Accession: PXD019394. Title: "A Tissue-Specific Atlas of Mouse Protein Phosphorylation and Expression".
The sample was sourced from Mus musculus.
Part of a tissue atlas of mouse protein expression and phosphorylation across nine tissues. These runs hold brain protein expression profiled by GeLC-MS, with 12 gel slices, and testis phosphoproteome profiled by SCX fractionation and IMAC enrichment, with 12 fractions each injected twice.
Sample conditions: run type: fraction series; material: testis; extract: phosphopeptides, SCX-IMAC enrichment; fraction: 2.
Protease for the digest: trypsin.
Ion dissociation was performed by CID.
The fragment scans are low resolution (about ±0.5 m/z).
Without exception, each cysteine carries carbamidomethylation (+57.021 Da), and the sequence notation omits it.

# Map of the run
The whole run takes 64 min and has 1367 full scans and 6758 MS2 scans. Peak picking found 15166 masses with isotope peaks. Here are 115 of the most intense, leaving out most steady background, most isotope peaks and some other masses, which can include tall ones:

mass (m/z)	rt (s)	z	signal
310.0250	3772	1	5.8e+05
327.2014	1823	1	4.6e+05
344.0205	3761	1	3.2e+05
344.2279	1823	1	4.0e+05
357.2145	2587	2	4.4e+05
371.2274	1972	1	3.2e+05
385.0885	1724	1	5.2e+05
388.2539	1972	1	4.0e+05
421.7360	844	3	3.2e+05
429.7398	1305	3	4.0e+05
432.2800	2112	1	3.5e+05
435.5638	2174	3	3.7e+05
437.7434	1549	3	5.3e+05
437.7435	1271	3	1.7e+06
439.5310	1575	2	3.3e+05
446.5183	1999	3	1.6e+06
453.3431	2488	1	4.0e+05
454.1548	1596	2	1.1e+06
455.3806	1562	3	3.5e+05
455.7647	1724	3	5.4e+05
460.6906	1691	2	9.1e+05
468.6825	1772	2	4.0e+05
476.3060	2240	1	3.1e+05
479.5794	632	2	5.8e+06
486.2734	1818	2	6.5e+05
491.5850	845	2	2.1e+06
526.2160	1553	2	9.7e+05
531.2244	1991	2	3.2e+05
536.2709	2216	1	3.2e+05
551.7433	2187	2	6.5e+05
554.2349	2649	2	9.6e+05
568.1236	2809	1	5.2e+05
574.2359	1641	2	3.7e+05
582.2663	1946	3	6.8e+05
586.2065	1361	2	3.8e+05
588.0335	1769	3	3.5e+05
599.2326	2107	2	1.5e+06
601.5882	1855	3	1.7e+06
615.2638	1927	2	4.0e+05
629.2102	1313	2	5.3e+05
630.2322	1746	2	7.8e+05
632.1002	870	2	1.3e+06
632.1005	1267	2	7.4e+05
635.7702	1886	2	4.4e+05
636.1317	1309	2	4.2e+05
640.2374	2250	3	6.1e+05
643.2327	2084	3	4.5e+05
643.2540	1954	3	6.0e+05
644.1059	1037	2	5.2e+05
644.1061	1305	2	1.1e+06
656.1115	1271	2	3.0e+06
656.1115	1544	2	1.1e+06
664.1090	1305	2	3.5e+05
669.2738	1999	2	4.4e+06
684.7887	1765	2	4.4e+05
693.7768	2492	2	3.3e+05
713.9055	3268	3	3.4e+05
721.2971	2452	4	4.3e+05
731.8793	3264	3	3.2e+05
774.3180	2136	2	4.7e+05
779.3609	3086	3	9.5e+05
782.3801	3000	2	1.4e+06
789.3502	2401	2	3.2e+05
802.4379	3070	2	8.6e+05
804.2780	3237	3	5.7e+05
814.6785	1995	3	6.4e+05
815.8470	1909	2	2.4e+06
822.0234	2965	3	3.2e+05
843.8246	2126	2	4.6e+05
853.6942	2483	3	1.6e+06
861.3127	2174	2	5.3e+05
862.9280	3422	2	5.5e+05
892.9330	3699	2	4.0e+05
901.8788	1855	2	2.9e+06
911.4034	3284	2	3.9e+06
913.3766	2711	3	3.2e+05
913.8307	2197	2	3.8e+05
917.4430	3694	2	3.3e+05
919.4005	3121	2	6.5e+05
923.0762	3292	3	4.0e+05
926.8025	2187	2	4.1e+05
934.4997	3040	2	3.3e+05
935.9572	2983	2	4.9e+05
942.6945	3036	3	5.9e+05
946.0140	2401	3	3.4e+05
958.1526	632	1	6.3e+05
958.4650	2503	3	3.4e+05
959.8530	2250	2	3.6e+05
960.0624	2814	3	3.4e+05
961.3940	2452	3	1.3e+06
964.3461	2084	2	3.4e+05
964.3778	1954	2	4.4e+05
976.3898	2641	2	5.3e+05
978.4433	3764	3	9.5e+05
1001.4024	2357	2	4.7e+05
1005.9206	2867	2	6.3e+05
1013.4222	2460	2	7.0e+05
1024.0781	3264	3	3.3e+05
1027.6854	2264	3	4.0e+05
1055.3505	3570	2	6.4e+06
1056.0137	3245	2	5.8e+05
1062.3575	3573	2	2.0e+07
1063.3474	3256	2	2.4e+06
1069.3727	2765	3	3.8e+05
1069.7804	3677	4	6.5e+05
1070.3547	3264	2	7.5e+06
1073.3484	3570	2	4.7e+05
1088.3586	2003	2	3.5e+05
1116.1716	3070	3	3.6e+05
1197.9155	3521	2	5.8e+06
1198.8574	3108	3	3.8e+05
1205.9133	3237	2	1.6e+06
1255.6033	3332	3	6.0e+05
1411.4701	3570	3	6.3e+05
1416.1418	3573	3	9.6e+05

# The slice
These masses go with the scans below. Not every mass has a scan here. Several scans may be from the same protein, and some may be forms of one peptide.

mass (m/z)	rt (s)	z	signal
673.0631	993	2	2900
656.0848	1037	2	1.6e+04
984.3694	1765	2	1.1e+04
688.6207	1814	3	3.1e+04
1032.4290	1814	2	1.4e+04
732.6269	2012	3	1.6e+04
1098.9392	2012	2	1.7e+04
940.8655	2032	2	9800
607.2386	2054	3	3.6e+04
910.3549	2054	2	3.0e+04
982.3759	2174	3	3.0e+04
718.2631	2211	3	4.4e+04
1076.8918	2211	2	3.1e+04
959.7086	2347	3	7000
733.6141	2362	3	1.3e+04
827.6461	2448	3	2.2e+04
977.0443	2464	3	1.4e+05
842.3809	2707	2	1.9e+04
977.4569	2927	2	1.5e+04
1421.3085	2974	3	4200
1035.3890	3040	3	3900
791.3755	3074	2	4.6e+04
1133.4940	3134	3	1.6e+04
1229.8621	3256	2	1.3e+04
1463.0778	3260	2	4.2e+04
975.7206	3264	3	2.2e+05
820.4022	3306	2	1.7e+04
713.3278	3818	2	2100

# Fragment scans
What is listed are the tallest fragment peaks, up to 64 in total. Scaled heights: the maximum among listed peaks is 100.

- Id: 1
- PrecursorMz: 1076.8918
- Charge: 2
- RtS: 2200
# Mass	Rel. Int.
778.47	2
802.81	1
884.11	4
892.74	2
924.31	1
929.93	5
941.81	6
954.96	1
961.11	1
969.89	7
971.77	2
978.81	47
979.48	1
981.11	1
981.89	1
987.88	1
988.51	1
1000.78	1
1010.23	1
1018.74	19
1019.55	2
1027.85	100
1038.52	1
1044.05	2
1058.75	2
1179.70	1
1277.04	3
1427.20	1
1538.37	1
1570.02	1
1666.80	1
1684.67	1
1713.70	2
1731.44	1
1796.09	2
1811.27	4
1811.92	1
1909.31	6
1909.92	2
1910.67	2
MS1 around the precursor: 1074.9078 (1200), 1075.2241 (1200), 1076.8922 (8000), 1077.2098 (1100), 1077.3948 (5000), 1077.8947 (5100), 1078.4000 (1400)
Peak assignments: b8-H3PO4 924.31 | y15-H3PO4++ 941.81 | precursor-H3PO4++ 1027.85 | b11-H3PO4 1277.04 | b15-H3PO4 1811.27 | b15 1909.31
Call: TAS(ph)ETRS(ph)EGS(ph)EYEEIPK 0.60; TAS(ph)ET(ph)RSEGS(ph)EYEEIPK 0.10; TASET(ph)RS(ph)EGS(ph)EYEEIPK 0.10; T(ph)ASETRS(ph)EGS(ph)EYEEIPK 0.10
The fragments leave the site open.
Source protein: Protein PRRC2A (Prrc2a, Q7TSC1)

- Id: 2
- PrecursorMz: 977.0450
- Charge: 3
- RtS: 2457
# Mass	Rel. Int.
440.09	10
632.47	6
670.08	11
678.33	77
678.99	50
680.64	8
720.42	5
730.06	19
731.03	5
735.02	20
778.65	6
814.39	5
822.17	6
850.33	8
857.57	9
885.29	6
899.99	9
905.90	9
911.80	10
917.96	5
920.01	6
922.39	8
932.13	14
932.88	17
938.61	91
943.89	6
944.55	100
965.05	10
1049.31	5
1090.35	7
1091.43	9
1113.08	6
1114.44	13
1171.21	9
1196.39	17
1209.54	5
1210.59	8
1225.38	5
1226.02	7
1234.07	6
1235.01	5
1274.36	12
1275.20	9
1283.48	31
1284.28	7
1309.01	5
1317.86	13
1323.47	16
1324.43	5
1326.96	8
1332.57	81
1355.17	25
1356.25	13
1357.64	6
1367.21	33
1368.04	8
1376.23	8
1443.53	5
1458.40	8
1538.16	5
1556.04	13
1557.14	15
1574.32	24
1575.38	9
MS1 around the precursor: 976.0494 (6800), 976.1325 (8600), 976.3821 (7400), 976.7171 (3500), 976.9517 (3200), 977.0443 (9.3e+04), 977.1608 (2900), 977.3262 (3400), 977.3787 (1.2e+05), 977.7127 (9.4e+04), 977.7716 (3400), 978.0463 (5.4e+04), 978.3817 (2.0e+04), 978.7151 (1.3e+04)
Peak assignments: b4-H3PO4 440.09 | y13++ 678.33 | b11++ 680.64 | y14++ or b6-H3PO4 735.02 | b13-H2O++ 778.65 | b7-H3PO4 822.17 | y17++ 857.57 | y18++ 922.39 | precursor-H3PO4+++ 944.55 | y21++ 1113.08 | y10 1114.44 | y11 1171.21 | y22++ 1196.39 | b23-H3PO4++ 1234.07 | b23-NH3++ or b23-H2O++ 1274.36 | b24-H3PO4++ or b23++ 1283.48 | b24-H2O++ 1323.47 | b25-H3PO4++ 1326.96 | b24++ 1332.57 | y13 1355.17 | y13 isotope 1356.25 | b25++ 1376.23 | b13 1574.32 | b13 isotope 1575.38
Call: S(ph)RTLS(ph)QSS(ph)ESGTLPSGPPGHTMEVSC 0.10; S(ph)RTLSQS(ph)S(ph)ESGTLPSGPPGHTMEVSC 0.10; SRTLS(ph)QS(ph)S(ph)ESGTLPSGPPGHTMEVSC 0.10; S(ph)RTLS(ph)QS(ph)SESGTLPSGPPGHTMEVSC 0.05
The fragments leave the site open.
Source protein: Protein NDRG2 (Ndrg2, Q9QYG0), if the peptide is right

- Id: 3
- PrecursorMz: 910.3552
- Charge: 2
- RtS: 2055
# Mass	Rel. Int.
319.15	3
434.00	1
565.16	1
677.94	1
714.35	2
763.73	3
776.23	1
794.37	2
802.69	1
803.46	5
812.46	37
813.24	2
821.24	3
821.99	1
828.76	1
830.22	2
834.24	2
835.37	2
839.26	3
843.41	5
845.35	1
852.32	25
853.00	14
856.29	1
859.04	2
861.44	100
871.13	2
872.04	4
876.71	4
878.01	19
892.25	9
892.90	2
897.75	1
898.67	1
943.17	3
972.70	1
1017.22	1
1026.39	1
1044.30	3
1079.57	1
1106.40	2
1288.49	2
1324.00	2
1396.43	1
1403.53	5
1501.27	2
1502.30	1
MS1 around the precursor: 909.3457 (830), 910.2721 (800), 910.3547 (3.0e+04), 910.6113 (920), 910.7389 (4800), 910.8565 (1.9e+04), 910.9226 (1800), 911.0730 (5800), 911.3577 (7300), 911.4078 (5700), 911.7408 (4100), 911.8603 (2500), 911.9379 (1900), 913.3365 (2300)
Peak assignments: y3 319.15 | b5-H3PO4 565.16 | y8-NH3 839.26 | y9-H3PO4 845.35 | precursor-H3PO4++ 861.44 | y9 943.17 | y10 1044.30 | b10 1106.40 | b12-H3PO4 1288.49 | b13-H3PO4 1403.53 | b13 1501.27 | b13 isotope 1502.30
Call: S(ph)RTAS(ph)LTSAAS(ph)IDGSR 0.40; SRT(ph)AS(ph)LTSAAS(ph)IDGSR 0.20; S(ph)RT(ph)ASLTSAAS(ph)IDGSR 0.20
The fragments leave the site open.
Source protein: Protein NDRG2 (Ndrg2, Q9QYG0)

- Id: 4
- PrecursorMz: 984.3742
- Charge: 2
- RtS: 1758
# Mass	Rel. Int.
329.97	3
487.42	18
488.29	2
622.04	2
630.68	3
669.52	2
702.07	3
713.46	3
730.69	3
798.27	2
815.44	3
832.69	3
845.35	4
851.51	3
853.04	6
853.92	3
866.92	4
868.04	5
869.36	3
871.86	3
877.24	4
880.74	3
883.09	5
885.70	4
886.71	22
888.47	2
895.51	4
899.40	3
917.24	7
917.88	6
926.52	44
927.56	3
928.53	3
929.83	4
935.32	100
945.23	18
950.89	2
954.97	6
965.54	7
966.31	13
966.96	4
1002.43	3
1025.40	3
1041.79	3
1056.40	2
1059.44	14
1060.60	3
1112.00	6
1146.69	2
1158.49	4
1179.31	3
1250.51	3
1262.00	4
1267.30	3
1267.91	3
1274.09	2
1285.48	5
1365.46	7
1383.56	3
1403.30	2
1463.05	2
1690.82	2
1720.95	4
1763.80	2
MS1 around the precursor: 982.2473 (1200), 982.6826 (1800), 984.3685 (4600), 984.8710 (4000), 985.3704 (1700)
Peak assignments: y4 487.42 | y17++ 815.44 | y9 888.47 | y10-NH3 928.53 | precursor-H3PO4++ 935.32 | y10 945.23 | b10 966.31 | y11 1002.43 | y12 1059.44 | y12 isotope 1060.60 | y13 1158.49 | b17-H3PO4 1383.56
Call: GGGS(ph)CSGS(ph)VGGGGSGSLPSQR 0.65; GGGSCS(ph)GS(ph)VGGGGSGSLPSQR 0.15; GGGS(ph)CS(ph)GSVGGGGSGSLPSQR 0.05
The fragments leave the site open.
Source protein: Protein CASC3 (Casc3, Q8K3W3)

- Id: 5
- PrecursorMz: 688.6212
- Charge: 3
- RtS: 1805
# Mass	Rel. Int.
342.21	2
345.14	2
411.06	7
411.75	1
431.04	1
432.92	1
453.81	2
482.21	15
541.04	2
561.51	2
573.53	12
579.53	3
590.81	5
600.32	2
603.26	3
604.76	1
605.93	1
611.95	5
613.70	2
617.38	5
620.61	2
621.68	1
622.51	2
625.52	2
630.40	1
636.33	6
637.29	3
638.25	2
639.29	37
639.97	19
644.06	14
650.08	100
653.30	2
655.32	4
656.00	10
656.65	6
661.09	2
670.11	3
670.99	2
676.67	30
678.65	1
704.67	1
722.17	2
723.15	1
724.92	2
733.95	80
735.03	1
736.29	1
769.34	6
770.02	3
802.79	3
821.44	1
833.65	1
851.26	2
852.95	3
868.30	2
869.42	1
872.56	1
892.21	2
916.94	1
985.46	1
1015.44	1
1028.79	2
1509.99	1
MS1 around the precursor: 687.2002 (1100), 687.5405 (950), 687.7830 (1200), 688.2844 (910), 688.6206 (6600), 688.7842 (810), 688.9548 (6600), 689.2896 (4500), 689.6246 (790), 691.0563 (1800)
Peak assignments: y3 345.14 | y10++ or b11-H3PO4++ 573.53 | y16-H3PO4+++ 579.53 | y16+++ 611.95 | y12-H3PO4++ 636.33 | y17-H2O+++ or y17-NH3+++ 639.97 | precursor-H3PO4+++ 656.00 | y12-H2O++ or y12-NH3++ 676.67 | y13++ 733.95 | y14++ 769.34 | y15++ 852.95
Call: ETES(ph)APGS(ph)PRAVT(ph)PVPTK 0.85; ETES(ph)APGS(ph)PRAVTPVPT(ph)K 0.10
The fragments leave the site open.
Source protein: La-related protein 1 (Larp1, Q6ZQ58)

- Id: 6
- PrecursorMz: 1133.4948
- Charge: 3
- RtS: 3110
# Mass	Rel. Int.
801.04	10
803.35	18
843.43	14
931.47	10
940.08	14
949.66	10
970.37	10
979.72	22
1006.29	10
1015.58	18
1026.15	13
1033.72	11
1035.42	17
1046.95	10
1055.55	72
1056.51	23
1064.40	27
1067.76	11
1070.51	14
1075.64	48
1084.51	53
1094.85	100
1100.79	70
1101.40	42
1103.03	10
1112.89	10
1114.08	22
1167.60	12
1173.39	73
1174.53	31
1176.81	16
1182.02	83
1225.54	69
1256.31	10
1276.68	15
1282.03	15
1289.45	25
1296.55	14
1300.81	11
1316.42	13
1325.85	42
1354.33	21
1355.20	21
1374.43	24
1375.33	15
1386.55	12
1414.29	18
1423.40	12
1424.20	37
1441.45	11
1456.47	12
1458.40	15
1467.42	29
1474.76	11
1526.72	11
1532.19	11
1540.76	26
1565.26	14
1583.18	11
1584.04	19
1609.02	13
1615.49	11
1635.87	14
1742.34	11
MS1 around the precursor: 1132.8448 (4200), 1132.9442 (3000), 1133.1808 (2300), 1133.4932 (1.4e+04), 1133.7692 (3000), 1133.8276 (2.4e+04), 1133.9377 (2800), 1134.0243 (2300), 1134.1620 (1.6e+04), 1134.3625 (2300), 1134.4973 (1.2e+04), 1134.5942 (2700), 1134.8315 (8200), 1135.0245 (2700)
Peak assignments: y15++ 843.43 | b17-H2O++ 970.37 | y18++ 1055.55 | b19-H3PO4++ 1064.40 | y19-H3PO4++ 1084.51 | precursor-H3PO4+++ 1100.79 | b20-H3PO4++ 1112.89 | y11 1173.39 | y11 isotope 1174.53 | y20++ 1182.02 | y21++ 1225.54 | y23-H3PO4++ 1276.68 | y22++ 1282.03 | b12 1289.45 | y23++ 1325.85 | y12 1354.33 | y12 isotope 1355.20 | b13 1386.55 | y25++ or y13-H2O 1423.40 | y13 or b25++ 1441.45 | y26++ 1467.42 | b27++ 1526.72 | y27++ 1540.76 | b28++ 1583.18 | b15-H3PO4 1615.49
Call: SACFSPVSLSPRPCS(ph)PFST(ph)PPPTS(ph)PVALSK 0.55; SACFSPVSLSPRPCS(ph)PFS(ph)TPPPTS(ph)PVALSK 0.20; SACFSPVSLSPRPCS(ph)PFST(ph)PPPT(ph)SPVALSK 0.05
The fragments leave the site open.
Source protein: PDZ and LIM domain protein 2 (Pdlim2, Q8R1G6)

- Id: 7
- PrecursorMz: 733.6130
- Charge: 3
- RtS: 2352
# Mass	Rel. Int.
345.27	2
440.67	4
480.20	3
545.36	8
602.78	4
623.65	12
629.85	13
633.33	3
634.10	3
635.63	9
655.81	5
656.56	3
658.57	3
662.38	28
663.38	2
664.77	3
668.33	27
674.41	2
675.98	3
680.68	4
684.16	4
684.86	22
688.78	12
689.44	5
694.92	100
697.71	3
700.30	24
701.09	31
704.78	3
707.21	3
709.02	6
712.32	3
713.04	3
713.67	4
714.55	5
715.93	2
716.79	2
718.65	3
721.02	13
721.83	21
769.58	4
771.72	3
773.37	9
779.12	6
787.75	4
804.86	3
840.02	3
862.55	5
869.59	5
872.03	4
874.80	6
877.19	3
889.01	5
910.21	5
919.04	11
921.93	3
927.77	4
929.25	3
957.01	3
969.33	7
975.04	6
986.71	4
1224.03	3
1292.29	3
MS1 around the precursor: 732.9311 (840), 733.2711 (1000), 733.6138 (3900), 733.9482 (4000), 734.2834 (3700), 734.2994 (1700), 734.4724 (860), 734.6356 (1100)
Peak assignments: nothing assigned
Call: no peptide assigned

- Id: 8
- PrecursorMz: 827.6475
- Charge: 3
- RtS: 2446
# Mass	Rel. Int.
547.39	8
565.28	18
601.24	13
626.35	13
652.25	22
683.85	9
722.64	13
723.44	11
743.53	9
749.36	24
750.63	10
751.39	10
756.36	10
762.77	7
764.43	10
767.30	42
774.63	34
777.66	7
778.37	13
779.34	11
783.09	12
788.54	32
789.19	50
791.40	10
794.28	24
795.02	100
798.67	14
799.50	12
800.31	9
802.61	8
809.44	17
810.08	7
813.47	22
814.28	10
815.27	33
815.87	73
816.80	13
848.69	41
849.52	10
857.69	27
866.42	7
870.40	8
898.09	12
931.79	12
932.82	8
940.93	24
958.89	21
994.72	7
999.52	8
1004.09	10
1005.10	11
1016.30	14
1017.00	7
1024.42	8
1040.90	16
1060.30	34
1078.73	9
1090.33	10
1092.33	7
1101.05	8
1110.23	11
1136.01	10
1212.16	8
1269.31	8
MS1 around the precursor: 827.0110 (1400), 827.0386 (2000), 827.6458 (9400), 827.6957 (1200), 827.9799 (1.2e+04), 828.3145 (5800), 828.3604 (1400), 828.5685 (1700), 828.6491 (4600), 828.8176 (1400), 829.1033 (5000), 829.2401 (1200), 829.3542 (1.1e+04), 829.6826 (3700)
Peak assignments: y5-H2O 547.39 | y5 565.28 | b6 or b12-H3PO4++ 601.24 | y11-H3PO4++ 626.35 | y6 652.25 | y12-H3PO4++ 683.85 | y7-H2O 749.36 | b13-H2O++ 762.77 | y7 767.30 | y13++ 789.19 | precursor-H3PO4+++ 795.02 | b14-H2O++ 813.47 | b15-H2O++ or y15-H3PO4++ 848.69 | b16-H3PO4++ 866.42 | y16++ 940.93 | b17++ 958.89 | b10-H2O 999.52 | b18++ 1016.30 | y18++ 1040.90 | b19++ 1060.30
Call: SALEAESESLDS(ph)Y(ph)TADSDSTSR 0.40; SALEAESESLDS(ph)YT(ph)ADSDSTSR 0.20; SALEAESES(ph)LDS(ph)YTADSDSTSR 0.10
The fragments leave the site open.
Source protein: Synaptotagmin-like protein 4 (Sytl4, Q9R0Q1), if the peptide is right

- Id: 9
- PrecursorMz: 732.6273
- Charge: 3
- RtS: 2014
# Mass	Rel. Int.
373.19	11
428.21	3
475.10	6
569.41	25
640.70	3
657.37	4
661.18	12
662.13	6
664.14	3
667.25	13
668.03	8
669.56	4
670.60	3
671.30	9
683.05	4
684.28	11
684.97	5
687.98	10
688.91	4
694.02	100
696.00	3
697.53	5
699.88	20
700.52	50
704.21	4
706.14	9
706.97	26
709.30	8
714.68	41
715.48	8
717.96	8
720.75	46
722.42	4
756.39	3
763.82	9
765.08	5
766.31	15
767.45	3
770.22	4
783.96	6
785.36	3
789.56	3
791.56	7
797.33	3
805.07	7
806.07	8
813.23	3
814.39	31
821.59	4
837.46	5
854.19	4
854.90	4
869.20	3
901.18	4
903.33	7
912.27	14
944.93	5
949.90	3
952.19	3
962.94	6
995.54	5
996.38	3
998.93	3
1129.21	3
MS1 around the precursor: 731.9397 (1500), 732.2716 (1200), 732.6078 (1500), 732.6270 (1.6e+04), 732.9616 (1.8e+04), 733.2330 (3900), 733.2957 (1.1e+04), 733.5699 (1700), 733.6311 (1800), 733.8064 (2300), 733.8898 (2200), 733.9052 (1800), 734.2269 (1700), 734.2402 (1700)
Peak assignments: y3 373.19 | y5 569.41 | b11++ 671.30 | precursor-H3PO4+++ 699.88 | b6 704.21 | b12++ 706.97 | y7-H2O 709.30 | b14-H3PO4++ 714.68 | b14++ 763.82 | y8-H2O 766.31 | b15++ 814.39 | y16-H3PO4++ 821.59 | y9-H2O 837.46 | b17++ or y17-H2O++ 912.27 | y19-H3PO4++ 998.93
Call: TS(ph)STCSNES(ph)LNAGGTPVTPR 0.35; TSS(ph)TCSNES(ph)LNAGGTPVTPR 0.25; TSST(ph)CSNES(ph)LNAGGTPVTPR 0.15; TSSTCS(ph)NES(ph)LNAGGTPVTPR 0.10
The fragments leave the site open.
Source protein: TBC1 domain family member 4 (Tbc1d4, Q8BYJ6)

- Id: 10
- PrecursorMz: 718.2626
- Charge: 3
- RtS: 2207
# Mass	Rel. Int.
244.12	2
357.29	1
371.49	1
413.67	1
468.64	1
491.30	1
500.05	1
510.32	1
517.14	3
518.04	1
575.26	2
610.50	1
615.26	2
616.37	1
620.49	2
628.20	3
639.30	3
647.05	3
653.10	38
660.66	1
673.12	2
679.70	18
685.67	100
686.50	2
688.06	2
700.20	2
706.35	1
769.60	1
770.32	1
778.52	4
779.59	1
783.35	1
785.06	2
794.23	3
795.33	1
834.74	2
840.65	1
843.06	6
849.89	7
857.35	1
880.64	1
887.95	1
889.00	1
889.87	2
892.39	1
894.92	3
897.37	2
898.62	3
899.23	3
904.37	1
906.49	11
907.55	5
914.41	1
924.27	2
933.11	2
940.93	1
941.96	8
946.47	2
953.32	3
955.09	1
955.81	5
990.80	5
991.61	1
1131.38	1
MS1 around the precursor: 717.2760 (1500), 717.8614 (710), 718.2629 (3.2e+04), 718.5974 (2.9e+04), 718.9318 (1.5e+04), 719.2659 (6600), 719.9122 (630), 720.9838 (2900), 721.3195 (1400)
Peak assignments: b11-H3PO4++ 639.30 | precursor-H3PO4+++ 685.67 | y6 778.52 | y6 isotope 779.59 | y13-H3PO4++ 794.23 | y13++ 843.06 | b14-H3PO4++ 849.89 | b14-H2O++ 889.87 | b15-H3PO4++ 906.49 | y15-H3PO4++ 941.96 | y15++ 990.80
Call: TAS(ph)ETRS(ph)EGS(ph)EYEEIPK 0.60; TAS(ph)ET(ph)RSEGS(ph)EYEEIPK 0.25; TASET(ph)RS(ph)EGS(ph)EYEEIPK 0.10
The fragments leave the site open.
Source protein: Protein PRRC2A (Prrc2a, Q7TSC1)

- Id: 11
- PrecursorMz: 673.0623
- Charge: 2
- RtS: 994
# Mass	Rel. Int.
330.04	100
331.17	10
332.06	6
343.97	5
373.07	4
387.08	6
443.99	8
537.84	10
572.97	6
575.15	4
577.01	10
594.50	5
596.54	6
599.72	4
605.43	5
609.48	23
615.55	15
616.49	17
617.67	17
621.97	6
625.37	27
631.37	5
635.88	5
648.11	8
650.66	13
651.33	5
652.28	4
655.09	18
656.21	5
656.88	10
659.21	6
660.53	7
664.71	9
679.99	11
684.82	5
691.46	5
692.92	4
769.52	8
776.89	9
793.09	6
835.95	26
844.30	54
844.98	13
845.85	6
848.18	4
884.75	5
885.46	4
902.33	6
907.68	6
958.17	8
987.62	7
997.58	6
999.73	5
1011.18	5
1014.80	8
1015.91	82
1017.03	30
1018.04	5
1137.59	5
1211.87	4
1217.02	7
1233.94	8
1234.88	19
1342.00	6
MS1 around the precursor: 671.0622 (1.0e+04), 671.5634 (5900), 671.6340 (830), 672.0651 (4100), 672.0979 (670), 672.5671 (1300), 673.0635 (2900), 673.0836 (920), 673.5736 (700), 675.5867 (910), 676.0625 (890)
Peak assignments: nothing assigned
Call: not identified

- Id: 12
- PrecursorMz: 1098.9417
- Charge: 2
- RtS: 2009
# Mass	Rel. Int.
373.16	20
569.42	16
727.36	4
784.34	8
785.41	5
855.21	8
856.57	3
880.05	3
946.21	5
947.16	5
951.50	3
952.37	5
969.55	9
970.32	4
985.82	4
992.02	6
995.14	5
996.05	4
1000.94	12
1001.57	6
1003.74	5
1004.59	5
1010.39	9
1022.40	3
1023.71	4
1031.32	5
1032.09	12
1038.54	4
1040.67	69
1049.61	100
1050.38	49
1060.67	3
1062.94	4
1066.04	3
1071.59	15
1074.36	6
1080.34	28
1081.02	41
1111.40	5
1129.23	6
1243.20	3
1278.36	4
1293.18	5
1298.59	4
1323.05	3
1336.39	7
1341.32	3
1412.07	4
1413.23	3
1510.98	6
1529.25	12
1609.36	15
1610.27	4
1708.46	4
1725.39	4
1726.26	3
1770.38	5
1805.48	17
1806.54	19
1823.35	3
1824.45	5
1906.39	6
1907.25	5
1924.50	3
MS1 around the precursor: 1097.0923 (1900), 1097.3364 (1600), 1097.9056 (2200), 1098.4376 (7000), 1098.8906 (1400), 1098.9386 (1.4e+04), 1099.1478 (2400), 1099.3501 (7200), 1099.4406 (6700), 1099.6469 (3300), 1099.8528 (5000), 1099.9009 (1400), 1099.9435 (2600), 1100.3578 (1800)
Peak assignments: y3 373.16 | y5 569.42 | y7 727.36 | y8 784.34 | y8 isotope 785.41 | b8 947.16 | y10-H2O 951.50 | y10-NH3 952.37 | y10 969.55 | precursor-H3PO4++ 1049.61 | b10-H3PO4 1129.23 | b11-H3PO4 1243.20 | b11 1341.32 | b15-H2O 1609.36 | b15-H2O isotope 1610.27 | b17-H2O 1805.48 | b18 1924.50
Call: TSS(ph)TCSNES(ph)LNAGGTPVTPR via the M+1 peak 0.15; TSSTCS(ph)NES(ph)LNAGGTPVTPR via the M+1 peak 0.10; TSS(ph)TCS(ph)NESLNAGGTPVTPR via the M+1 peak 0.10; TSST(ph)CSNES(ph)LNAGGTPVTPR via the M+1 peak 0.05
The fragments leave the site open.
Source protein: TBC1 domain family member 4 (Tbc1d4, Q8BYJ6), if the peptide is right

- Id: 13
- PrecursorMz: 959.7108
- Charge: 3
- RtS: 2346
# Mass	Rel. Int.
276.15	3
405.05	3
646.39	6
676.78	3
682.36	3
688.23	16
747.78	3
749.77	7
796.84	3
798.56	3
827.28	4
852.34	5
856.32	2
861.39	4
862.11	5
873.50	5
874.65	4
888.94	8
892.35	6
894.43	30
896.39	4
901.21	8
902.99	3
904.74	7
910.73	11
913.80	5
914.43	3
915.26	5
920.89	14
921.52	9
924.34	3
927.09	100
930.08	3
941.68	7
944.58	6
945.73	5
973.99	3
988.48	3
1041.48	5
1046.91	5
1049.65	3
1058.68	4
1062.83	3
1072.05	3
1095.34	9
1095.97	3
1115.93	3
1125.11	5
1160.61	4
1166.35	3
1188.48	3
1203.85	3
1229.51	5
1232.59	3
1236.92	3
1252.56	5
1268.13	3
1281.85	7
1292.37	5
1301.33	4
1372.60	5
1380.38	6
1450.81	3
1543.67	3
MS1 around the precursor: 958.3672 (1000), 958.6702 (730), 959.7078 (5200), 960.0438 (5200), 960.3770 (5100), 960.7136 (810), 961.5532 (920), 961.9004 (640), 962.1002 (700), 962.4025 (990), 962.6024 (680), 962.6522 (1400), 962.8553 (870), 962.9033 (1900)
Peak assignments: nothing assigned
Call: unidentified

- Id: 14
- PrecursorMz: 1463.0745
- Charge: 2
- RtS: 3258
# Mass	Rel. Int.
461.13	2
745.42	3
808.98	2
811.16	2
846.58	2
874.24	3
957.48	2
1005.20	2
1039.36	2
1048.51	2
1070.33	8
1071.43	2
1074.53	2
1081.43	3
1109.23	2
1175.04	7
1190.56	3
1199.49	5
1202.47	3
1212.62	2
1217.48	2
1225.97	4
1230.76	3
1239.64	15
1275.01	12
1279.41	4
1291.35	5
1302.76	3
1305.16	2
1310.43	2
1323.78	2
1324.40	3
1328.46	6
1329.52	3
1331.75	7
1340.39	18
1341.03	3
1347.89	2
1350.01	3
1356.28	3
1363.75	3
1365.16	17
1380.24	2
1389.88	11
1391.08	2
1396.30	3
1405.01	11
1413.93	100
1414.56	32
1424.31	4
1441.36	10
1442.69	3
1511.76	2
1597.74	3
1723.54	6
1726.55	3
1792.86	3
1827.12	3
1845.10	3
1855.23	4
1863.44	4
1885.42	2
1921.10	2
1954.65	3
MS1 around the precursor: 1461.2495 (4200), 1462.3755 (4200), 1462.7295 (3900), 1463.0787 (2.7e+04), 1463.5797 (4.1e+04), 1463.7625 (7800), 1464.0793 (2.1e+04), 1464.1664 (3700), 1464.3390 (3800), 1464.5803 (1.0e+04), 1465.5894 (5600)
Peak assignments: b7 874.24 | b9 1070.33 | b9 isotope 1071.43 | b21-H3PO4++ 1175.04 | b10 1199.49 | y11 1202.47 | b22-H3PO4++ 1239.64 | b23-H3PO4++ 1275.01 | b11-H2O 1310.43 | b11 1328.46 | b11 isotope 1329.52 | b24-H3PO4++ 1340.39 | b24++ 1389.88 | precursor-H3PO4++ 1413.93 | b12 1441.36 | b14 1723.54 | y15 1726.55 | b16-H3PO4 1863.44 | y17 1954.65
Call: SCLLDREPVEELS(ph)DS(ph)AGEEVAEAME 0.99
Source protein: Ribonuclease P/MRP protein subunit POP5 (Pop5, Q9DB28)

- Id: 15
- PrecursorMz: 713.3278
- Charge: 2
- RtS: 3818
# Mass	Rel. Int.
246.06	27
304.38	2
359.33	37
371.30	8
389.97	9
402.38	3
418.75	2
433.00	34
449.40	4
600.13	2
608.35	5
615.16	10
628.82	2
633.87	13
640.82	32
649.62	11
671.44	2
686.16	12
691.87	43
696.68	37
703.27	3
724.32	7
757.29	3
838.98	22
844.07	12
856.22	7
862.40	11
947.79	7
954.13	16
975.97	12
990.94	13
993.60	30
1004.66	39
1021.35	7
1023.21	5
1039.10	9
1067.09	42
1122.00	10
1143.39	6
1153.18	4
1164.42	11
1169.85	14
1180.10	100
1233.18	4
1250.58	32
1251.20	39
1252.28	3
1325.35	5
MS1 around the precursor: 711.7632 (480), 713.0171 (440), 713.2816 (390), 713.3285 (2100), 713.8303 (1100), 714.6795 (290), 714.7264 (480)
Peak assignments: y2 246.06 | y3 359.33 | b3 433.00 | b5 724.32 | b6 838.98 | y7-H2O 844.07 | y7 862.40 | b7 954.13 | b8 1067.09 | y9 1122.00 | b9 1180.10 | b10-H2O 1233.18 | b10 1251.20 | b10 isotope 1252.28
Call: (carb)-FLEMCDDLLAR 0.90
Source protein: Heat shock 70 kDa protein 4 (Hspa4, Q61316)

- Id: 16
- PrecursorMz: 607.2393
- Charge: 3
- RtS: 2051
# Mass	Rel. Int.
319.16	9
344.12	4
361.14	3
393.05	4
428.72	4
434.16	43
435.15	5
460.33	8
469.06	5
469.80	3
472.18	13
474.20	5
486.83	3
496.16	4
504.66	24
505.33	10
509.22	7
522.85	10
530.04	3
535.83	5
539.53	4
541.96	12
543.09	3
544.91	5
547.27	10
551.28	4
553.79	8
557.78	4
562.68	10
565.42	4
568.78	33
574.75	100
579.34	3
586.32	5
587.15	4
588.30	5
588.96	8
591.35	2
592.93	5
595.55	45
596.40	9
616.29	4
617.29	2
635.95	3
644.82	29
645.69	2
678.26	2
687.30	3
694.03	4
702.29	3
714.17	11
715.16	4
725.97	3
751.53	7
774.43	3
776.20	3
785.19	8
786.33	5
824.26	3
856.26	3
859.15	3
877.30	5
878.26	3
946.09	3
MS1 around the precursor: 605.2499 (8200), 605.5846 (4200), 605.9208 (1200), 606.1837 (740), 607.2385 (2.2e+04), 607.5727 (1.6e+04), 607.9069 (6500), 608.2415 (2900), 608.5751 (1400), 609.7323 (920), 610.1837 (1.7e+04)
Peak assignments: y3 319.16 | y8++ 428.72 | y4 434.16 | y4 isotope 435.15 | y9++ 472.18 | b4 496.16 | b10-H3PO4++ 504.66 | y10++ 522.85 | y5 547.27 | b10++ 553.79 | precursor-H3PO4+++ 574.75 | y11++ 579.34 | b11-H3PO4++ 588.30 | y6-H3PO4 616.29 | b12-H3PO4++ 644.82 | b6-H3PO4 678.26 | y7-H3PO4 687.30 | b13-H3PO4++ 702.29 | y6 714.17 | y6 isotope 715.16 | b15-H3PO4++ 774.43 | b6 776.20 | y8 856.26 | b7 877.30 | b7 isotope 878.26
Call: S(ph)RTAS(ph)LTSAAS(ph)IDGSR 0.40; SRT(ph)AS(ph)LTSAAS(ph)IDGSR 0.35; S(ph)RT(ph)ASLTSAAS(ph)IDGSR 0.20
The fragments leave the site open.
Source protein: Protein NDRG2 (Ndrg2, Q9QYG0)

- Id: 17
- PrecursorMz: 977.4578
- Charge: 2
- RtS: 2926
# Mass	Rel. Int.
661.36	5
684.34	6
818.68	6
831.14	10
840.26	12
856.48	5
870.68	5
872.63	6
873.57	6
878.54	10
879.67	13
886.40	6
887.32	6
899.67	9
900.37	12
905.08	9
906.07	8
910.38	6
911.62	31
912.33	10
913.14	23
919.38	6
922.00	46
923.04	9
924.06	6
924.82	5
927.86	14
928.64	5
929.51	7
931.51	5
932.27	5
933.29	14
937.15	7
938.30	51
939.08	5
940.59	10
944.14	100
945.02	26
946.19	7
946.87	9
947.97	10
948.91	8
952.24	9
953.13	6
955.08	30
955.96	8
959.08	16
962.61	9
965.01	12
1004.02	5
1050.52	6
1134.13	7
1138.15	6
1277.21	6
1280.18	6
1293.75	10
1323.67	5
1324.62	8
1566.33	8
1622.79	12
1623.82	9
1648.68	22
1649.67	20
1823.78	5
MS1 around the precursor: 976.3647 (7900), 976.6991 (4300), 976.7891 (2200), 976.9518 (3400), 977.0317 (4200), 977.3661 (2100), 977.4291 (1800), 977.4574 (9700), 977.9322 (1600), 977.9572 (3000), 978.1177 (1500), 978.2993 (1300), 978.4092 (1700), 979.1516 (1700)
Peak assignments: y18++ 911.62 | b14 1323.67 | a17 1622.79
Call: METALPGPGPSPMGPTEER 0.60
Source protein: Dual specificity testis-specific protein kinase 1 (Tesk1, O70146), if the peptide is right

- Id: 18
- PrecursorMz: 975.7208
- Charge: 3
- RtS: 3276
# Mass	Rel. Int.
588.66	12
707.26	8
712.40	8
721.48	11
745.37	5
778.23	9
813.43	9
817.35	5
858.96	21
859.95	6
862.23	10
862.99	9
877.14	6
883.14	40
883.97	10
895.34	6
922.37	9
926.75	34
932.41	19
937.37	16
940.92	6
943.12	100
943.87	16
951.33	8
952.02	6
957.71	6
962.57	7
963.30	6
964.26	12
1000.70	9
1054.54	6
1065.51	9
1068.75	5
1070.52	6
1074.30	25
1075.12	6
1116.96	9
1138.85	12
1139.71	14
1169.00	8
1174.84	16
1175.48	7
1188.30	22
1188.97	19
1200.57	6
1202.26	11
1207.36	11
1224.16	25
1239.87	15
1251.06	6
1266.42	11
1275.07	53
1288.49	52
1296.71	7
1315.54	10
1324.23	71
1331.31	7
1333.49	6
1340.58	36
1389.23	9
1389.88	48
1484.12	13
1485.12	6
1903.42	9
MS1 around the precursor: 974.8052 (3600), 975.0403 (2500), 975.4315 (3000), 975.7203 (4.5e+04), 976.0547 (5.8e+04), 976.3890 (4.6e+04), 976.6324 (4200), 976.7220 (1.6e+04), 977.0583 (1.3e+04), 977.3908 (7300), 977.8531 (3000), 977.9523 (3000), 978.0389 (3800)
The same neutral mass as scan 14, at another charge and at about the same time. The peaks in common include that scan's b9, b24++ and y11.
Peak assignments: b12-H2O++ 712.40 | b12++ 721.48 | b6 745.37 | y7 778.23 | b14-H3PO4++ 813.43 | b14++ 862.23 | b16-H3PO4++ 932.41 | precursor-H3PO4+++ 943.12 | y9 964.26 | b18-H2O++ 1065.51 | b9 1070.52 | b18++ 1074.30 | b19++ 1138.85 | b20-H3PO4++ 1139.71 | y20++ 1169.00 | b21-H3PO4++ 1175.48 | b20++ 1188.30 | y11 1202.26 | b21++ 1224.16 | b22-H3PO4++ 1239.87 | b23-H3PO4++ 1275.07 | b22++ 1288.49 | b23++ 1324.23 | b24-H3PO4++ 1340.58 | b24++ 1389.88
Call: SCLLDREPVEELS(ph)DS(ph)AGEEVAEAME 0.90; S(ph)CLLDREPVEELSDS(ph)AGEEVAEAME 0.10
The fragments leave the site open.
Source protein: Ribonuclease P/MRP protein subunit POP5 (Pop5, Q9DB28)

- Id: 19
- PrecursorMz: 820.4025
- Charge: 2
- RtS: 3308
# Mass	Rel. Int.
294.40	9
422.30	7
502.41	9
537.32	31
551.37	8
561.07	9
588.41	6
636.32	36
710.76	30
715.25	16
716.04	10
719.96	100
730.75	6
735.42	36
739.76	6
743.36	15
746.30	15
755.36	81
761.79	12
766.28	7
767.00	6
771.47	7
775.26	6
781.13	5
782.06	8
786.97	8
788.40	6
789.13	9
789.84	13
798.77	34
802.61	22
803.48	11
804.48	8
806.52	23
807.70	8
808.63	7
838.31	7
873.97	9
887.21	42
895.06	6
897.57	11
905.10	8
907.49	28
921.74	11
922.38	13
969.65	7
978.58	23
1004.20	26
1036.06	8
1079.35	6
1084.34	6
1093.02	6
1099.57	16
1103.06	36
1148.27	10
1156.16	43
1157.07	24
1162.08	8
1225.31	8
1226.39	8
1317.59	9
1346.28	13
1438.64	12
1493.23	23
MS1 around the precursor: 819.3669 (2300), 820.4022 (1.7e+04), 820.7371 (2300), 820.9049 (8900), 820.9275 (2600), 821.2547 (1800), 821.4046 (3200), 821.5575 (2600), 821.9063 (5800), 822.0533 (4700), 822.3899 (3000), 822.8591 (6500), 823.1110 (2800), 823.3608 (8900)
Peak assignments: y2 294.40 | y4 422.30 | y5 537.32 | b5 561.07 | y6 636.32 | b7-H2O 715.25 | y14++ 719.96 | y7 735.42 | y15++ 755.36 | y8-H2O 788.40 | y8 806.52 | y8 isotope 807.70 | y9 907.49 | y10 978.58 | y12 1226.39 | y14 1438.64
Call: (carb)-SAPDFTATAVVDGAFK 0.85
Source protein: Peroxiredoxin-2 (Prdx2, Q61171)

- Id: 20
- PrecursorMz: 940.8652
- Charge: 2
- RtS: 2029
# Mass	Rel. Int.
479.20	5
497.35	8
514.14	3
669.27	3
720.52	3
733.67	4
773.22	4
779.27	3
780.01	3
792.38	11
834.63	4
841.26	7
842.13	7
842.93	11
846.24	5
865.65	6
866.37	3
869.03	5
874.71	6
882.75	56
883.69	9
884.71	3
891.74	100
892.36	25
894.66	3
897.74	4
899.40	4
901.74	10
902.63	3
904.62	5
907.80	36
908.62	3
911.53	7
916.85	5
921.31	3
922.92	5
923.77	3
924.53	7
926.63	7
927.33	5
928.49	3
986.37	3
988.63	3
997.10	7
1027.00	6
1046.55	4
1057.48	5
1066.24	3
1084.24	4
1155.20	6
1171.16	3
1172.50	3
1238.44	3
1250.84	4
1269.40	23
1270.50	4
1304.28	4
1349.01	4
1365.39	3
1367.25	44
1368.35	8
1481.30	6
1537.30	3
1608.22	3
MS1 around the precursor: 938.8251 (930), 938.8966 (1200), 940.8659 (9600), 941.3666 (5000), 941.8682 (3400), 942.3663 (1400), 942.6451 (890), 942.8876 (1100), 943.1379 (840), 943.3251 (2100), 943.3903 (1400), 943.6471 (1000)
Peak assignments: b5-NH3 497.35 | b5 514.14 | y6 773.22 | b8-H2O 779.27 | y15-H3PO4++ 792.38 | y15++ 841.26 | y7-H3PO4 842.13 | b9-H2O 866.37 | precursor-H3PO4++ 891.74 | y9-H3PO4 986.37 | y8 997.10 | y9-H2O 1066.24 | y9 1084.24 | y10 1155.20 | y12-H3PO4 1269.40 | y12-H3PO4 isotope 1270.50 | y12 1367.25 | y12 isotope 1368.35 | y13 1481.30 | b15-H3PO4 1537.30
Call: AQSLNPDASGS(ph)SCS(ph)LAR 0.45; AQSLNPDASGS(ph)S(ph)CSLAR 0.35; AQSLNPDASGSS(ph)CS(ph)LAR 0.10
The fragments leave the site open.
Source protein: Voltage-gated inwardly rectifying potassium channel KCNH2 (Kcnh2, O35219)

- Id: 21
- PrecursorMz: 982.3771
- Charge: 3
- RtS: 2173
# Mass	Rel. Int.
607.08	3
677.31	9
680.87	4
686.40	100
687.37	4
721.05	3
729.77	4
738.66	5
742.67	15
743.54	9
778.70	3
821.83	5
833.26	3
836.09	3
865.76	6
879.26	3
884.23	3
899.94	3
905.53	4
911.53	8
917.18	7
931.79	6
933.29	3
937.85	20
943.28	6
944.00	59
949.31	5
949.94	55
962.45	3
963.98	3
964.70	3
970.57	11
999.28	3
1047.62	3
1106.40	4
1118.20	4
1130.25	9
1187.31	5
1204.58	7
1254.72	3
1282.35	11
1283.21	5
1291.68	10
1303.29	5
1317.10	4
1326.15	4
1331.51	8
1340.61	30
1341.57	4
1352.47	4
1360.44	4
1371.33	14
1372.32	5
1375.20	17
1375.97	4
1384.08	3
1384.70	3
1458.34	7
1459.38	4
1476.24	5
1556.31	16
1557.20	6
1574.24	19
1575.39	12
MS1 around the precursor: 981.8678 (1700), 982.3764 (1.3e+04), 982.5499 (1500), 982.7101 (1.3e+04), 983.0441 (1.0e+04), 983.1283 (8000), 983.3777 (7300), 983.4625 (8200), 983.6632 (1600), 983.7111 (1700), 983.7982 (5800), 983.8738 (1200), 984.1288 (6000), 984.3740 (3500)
Peak assignments: b5-H3PO4 607.08 | y13-H2O++ 677.31 | y13++ 686.40 | b13-H3PO4++ 738.66 | y14++ 742.67 | y16++ 821.83 | b6 833.26 | b14++ 836.09 | y7 879.26 | precursor-H3PO4+++ 949.94 | b9-H3PO4 1118.20 | y10 1130.25 | y11 1187.31 | b23-NH3++ or b23-H2O++ 1282.35 | b24-H3PO4++ 1291.68 | b10 1303.29 | b24++ 1340.61 | y13 1371.33 | y13 isotope 1372.32 | b25-H2O++ or b25-NH3++ 1375.20 | b25++ 1384.08 | b13-H2O 1556.31 | b13-H2O isotope 1557.20 | b13 1574.24 | b13 isotope 1575.39
Call: S(ph)RTLS(ph)QSS(ph)ESGTLPSGPPGHTM(ox)EVSC 0.15; S(ph)RTLS(ph)QS(ph)SESGTLPSGPPGHTM(ox)EVSC 0.15; SRT(ph)LS(ph)QSS(ph)ESGTLPSGPPGHTM(ox)EVSC 0.10; SRT(ph)LS(ph)QS(ph)SESGTLPSGPPGHTM(ox)EVSC 0.10
The fragments leave the site open.
Source protein: Protein NDRG2 (Ndrg2, Q9QYG0), if the peptide is right

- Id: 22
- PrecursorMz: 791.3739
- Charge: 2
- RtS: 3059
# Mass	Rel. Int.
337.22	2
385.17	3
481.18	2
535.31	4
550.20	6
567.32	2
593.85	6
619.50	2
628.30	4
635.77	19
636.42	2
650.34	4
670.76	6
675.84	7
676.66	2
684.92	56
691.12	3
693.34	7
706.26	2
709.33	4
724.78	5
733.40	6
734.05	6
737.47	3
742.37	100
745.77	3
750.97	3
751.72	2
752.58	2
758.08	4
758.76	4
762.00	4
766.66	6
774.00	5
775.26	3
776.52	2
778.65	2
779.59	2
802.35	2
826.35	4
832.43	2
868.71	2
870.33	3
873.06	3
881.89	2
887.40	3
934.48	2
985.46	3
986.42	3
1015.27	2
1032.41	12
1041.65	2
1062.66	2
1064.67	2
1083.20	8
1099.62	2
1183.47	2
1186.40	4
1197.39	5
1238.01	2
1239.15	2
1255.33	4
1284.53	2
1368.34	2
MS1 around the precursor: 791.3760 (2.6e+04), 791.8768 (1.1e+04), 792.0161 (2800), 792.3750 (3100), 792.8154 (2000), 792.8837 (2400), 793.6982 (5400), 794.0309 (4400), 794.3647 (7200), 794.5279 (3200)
Peak assignments: b4 385.17 | b5-H2O 481.18 | b12-H3PO4++ 628.30 | y12-H3PO4++ 650.34 | b13-H3PO4++ 684.92 | y6 706.26 | b7 709.33 | precursor-H3PO4++ 742.37 | y7-H3PO4 775.26 | b9-H3PO4 934.48 | y9-H3PO4 985.46 | y8 986.42 | b9 1032.41 | y10 1197.39 | y11 1284.53
Call: ALLSNPIS(ph)RPGS(ph)LP 0.99
Source protein: UBX domain-containing protein 11 (Ubxn11, Q9D572)

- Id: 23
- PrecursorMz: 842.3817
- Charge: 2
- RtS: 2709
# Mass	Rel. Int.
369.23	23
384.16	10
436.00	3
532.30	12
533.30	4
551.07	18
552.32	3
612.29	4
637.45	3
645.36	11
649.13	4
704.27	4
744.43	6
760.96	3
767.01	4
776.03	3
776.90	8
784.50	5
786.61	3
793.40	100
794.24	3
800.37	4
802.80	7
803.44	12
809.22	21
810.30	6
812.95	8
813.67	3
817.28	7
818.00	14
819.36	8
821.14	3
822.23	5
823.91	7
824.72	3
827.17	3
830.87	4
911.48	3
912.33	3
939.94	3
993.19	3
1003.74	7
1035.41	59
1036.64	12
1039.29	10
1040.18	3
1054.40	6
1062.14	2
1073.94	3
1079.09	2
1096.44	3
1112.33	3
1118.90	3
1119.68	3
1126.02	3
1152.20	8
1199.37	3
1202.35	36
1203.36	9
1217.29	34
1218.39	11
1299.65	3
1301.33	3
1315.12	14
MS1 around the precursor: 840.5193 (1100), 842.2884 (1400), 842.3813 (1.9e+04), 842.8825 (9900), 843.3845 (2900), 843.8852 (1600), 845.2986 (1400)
Peak assignments: y3 369.23 | b4-H3PO4 384.16 | y4 532.30 | y4 isotope 533.30 | b5-H3PO4 551.07 | y5 645.36 | b5 649.13 | y6 744.43 | precursor-H3PO4++ 793.40 | y9 1035.41 | b9 1039.29 | b9 isotope 1040.18 | b10-H3PO4 1054.40 | b10 1152.20 | y10 1202.35 | y10 isotope 1203.36 | b11-H3PO4 1217.29 | b11-H3PO4 isotope 1218.39 | b11 1315.12
Call: S(ph)QSVS(ph)PPPVLYPPR 0.75; SQS(ph)VS(ph)PPPVLYPPR 0.20
The fragments leave the site open.
Source protein: DENN domain-containing protein 2B (Dennd2b, Q924W7)

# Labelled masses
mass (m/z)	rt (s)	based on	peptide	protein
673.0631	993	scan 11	unknown	-
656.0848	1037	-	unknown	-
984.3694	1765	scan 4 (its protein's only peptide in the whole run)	GGGS(ph)CSGS(ph)VGGGGSGSLPSQR (site uncertain)	Casc3 (rests on one peptide)
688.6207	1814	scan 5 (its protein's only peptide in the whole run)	ETES(ph)APGS(ph)PRAVT(ph)PVPTK (site uncertain)	Larp1 (rests on one peptide)
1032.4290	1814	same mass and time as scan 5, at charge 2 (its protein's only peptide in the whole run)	ETES(ph)APGS(ph)PRAVT(ph)PVPTK (site uncertain)	Larp1 (rests on one peptide)
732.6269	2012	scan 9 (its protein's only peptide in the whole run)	TS(ph)STCSNES(ph)LNAGGTPVTPR (site uncertain)	Tbc1d4 (rests on one peptide)
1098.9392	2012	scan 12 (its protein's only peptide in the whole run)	TSS(ph)TCSNES(ph)LNAGGTPVTPR via the M+1 peak (only a guess)	Tbc1d4, if the peptide is right (rests on one peptide)
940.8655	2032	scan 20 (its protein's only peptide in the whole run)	AQSLNPDASGS(ph)SCS(ph)LAR (site uncertain)	Kcnh2 (rests on one peptide)
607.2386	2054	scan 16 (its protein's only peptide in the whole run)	S(ph)RTAS(ph)LTSAAS(ph)IDGSR (site uncertain)	Ndrg2 (rests on one peptide)
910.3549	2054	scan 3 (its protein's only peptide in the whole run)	S(ph)RTAS(ph)LTSAAS(ph)IDGSR (site uncertain)	Ndrg2 (rests on one peptide)
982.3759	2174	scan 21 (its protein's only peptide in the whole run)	S(ph)RTLS(ph)QSS(ph)ESGTLPSGPPGHTM(ox)EVSC (only a guess)	Ndrg2, if the peptide is right (rests on one peptide)
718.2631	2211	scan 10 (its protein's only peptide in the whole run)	TAS(ph)ETRS(ph)EGS(ph)EYEEIPK (site uncertain)	Prrc2a (rests on one peptide)
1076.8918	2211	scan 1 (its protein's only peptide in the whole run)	TAS(ph)ETRS(ph)EGS(ph)EYEEIPK (site uncertain)	Prrc2a (rests on one peptide)
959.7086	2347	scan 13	unknown	-
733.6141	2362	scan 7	unknown	-
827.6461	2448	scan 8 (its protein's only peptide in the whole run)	SALEAESESLDS(ph)Y(ph)TADSDSTSR (only a guess)	Sytl4, if the peptide is right (rests on one peptide)
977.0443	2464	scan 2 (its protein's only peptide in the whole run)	S(ph)RTLS(ph)QSS(ph)ESGTLPSGPPGHTMEVSC (only a guess)	Ndrg2, if the peptide is right (rests on one peptide)
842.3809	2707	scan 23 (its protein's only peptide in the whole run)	S(ph)QSVS(ph)PPPVLYPPR (site uncertain)	Dennd2b (rests on one peptide)
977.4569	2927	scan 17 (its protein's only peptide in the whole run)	METALPGPGPSPMGPTEER (uncertain)	Tesk1, if the peptide is right (rests on one peptide)
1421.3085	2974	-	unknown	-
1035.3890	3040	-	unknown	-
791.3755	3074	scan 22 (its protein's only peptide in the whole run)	ALLSNPIS(ph)RPGS(ph)LP	Ubxn11 (rests on one peptide)
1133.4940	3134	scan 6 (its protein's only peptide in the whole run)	SACFSPVSLSPRPCS(ph)PFST(ph)PPPTS(ph)PVALSK (site uncertain)	Pdlim2 (rests on one peptide)
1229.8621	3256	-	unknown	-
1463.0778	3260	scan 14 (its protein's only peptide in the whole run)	SCLLDREPVEELS(ph)DS(ph)AGEEVAEAME	Pop5 (rests on one peptide)
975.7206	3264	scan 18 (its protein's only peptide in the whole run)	SCLLDREPVEELS(ph)DS(ph)AGEEVAEAME (site uncertain)	Pop5 (rests on one peptide)
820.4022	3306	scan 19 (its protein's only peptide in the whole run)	(carb)-SAPDFTATAVVDGAFK	Prdx2 (rests on one peptide)
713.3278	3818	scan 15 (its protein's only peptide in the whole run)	(carb)-FLEMCDDLLAR	Hspa4 (rests on one peptide)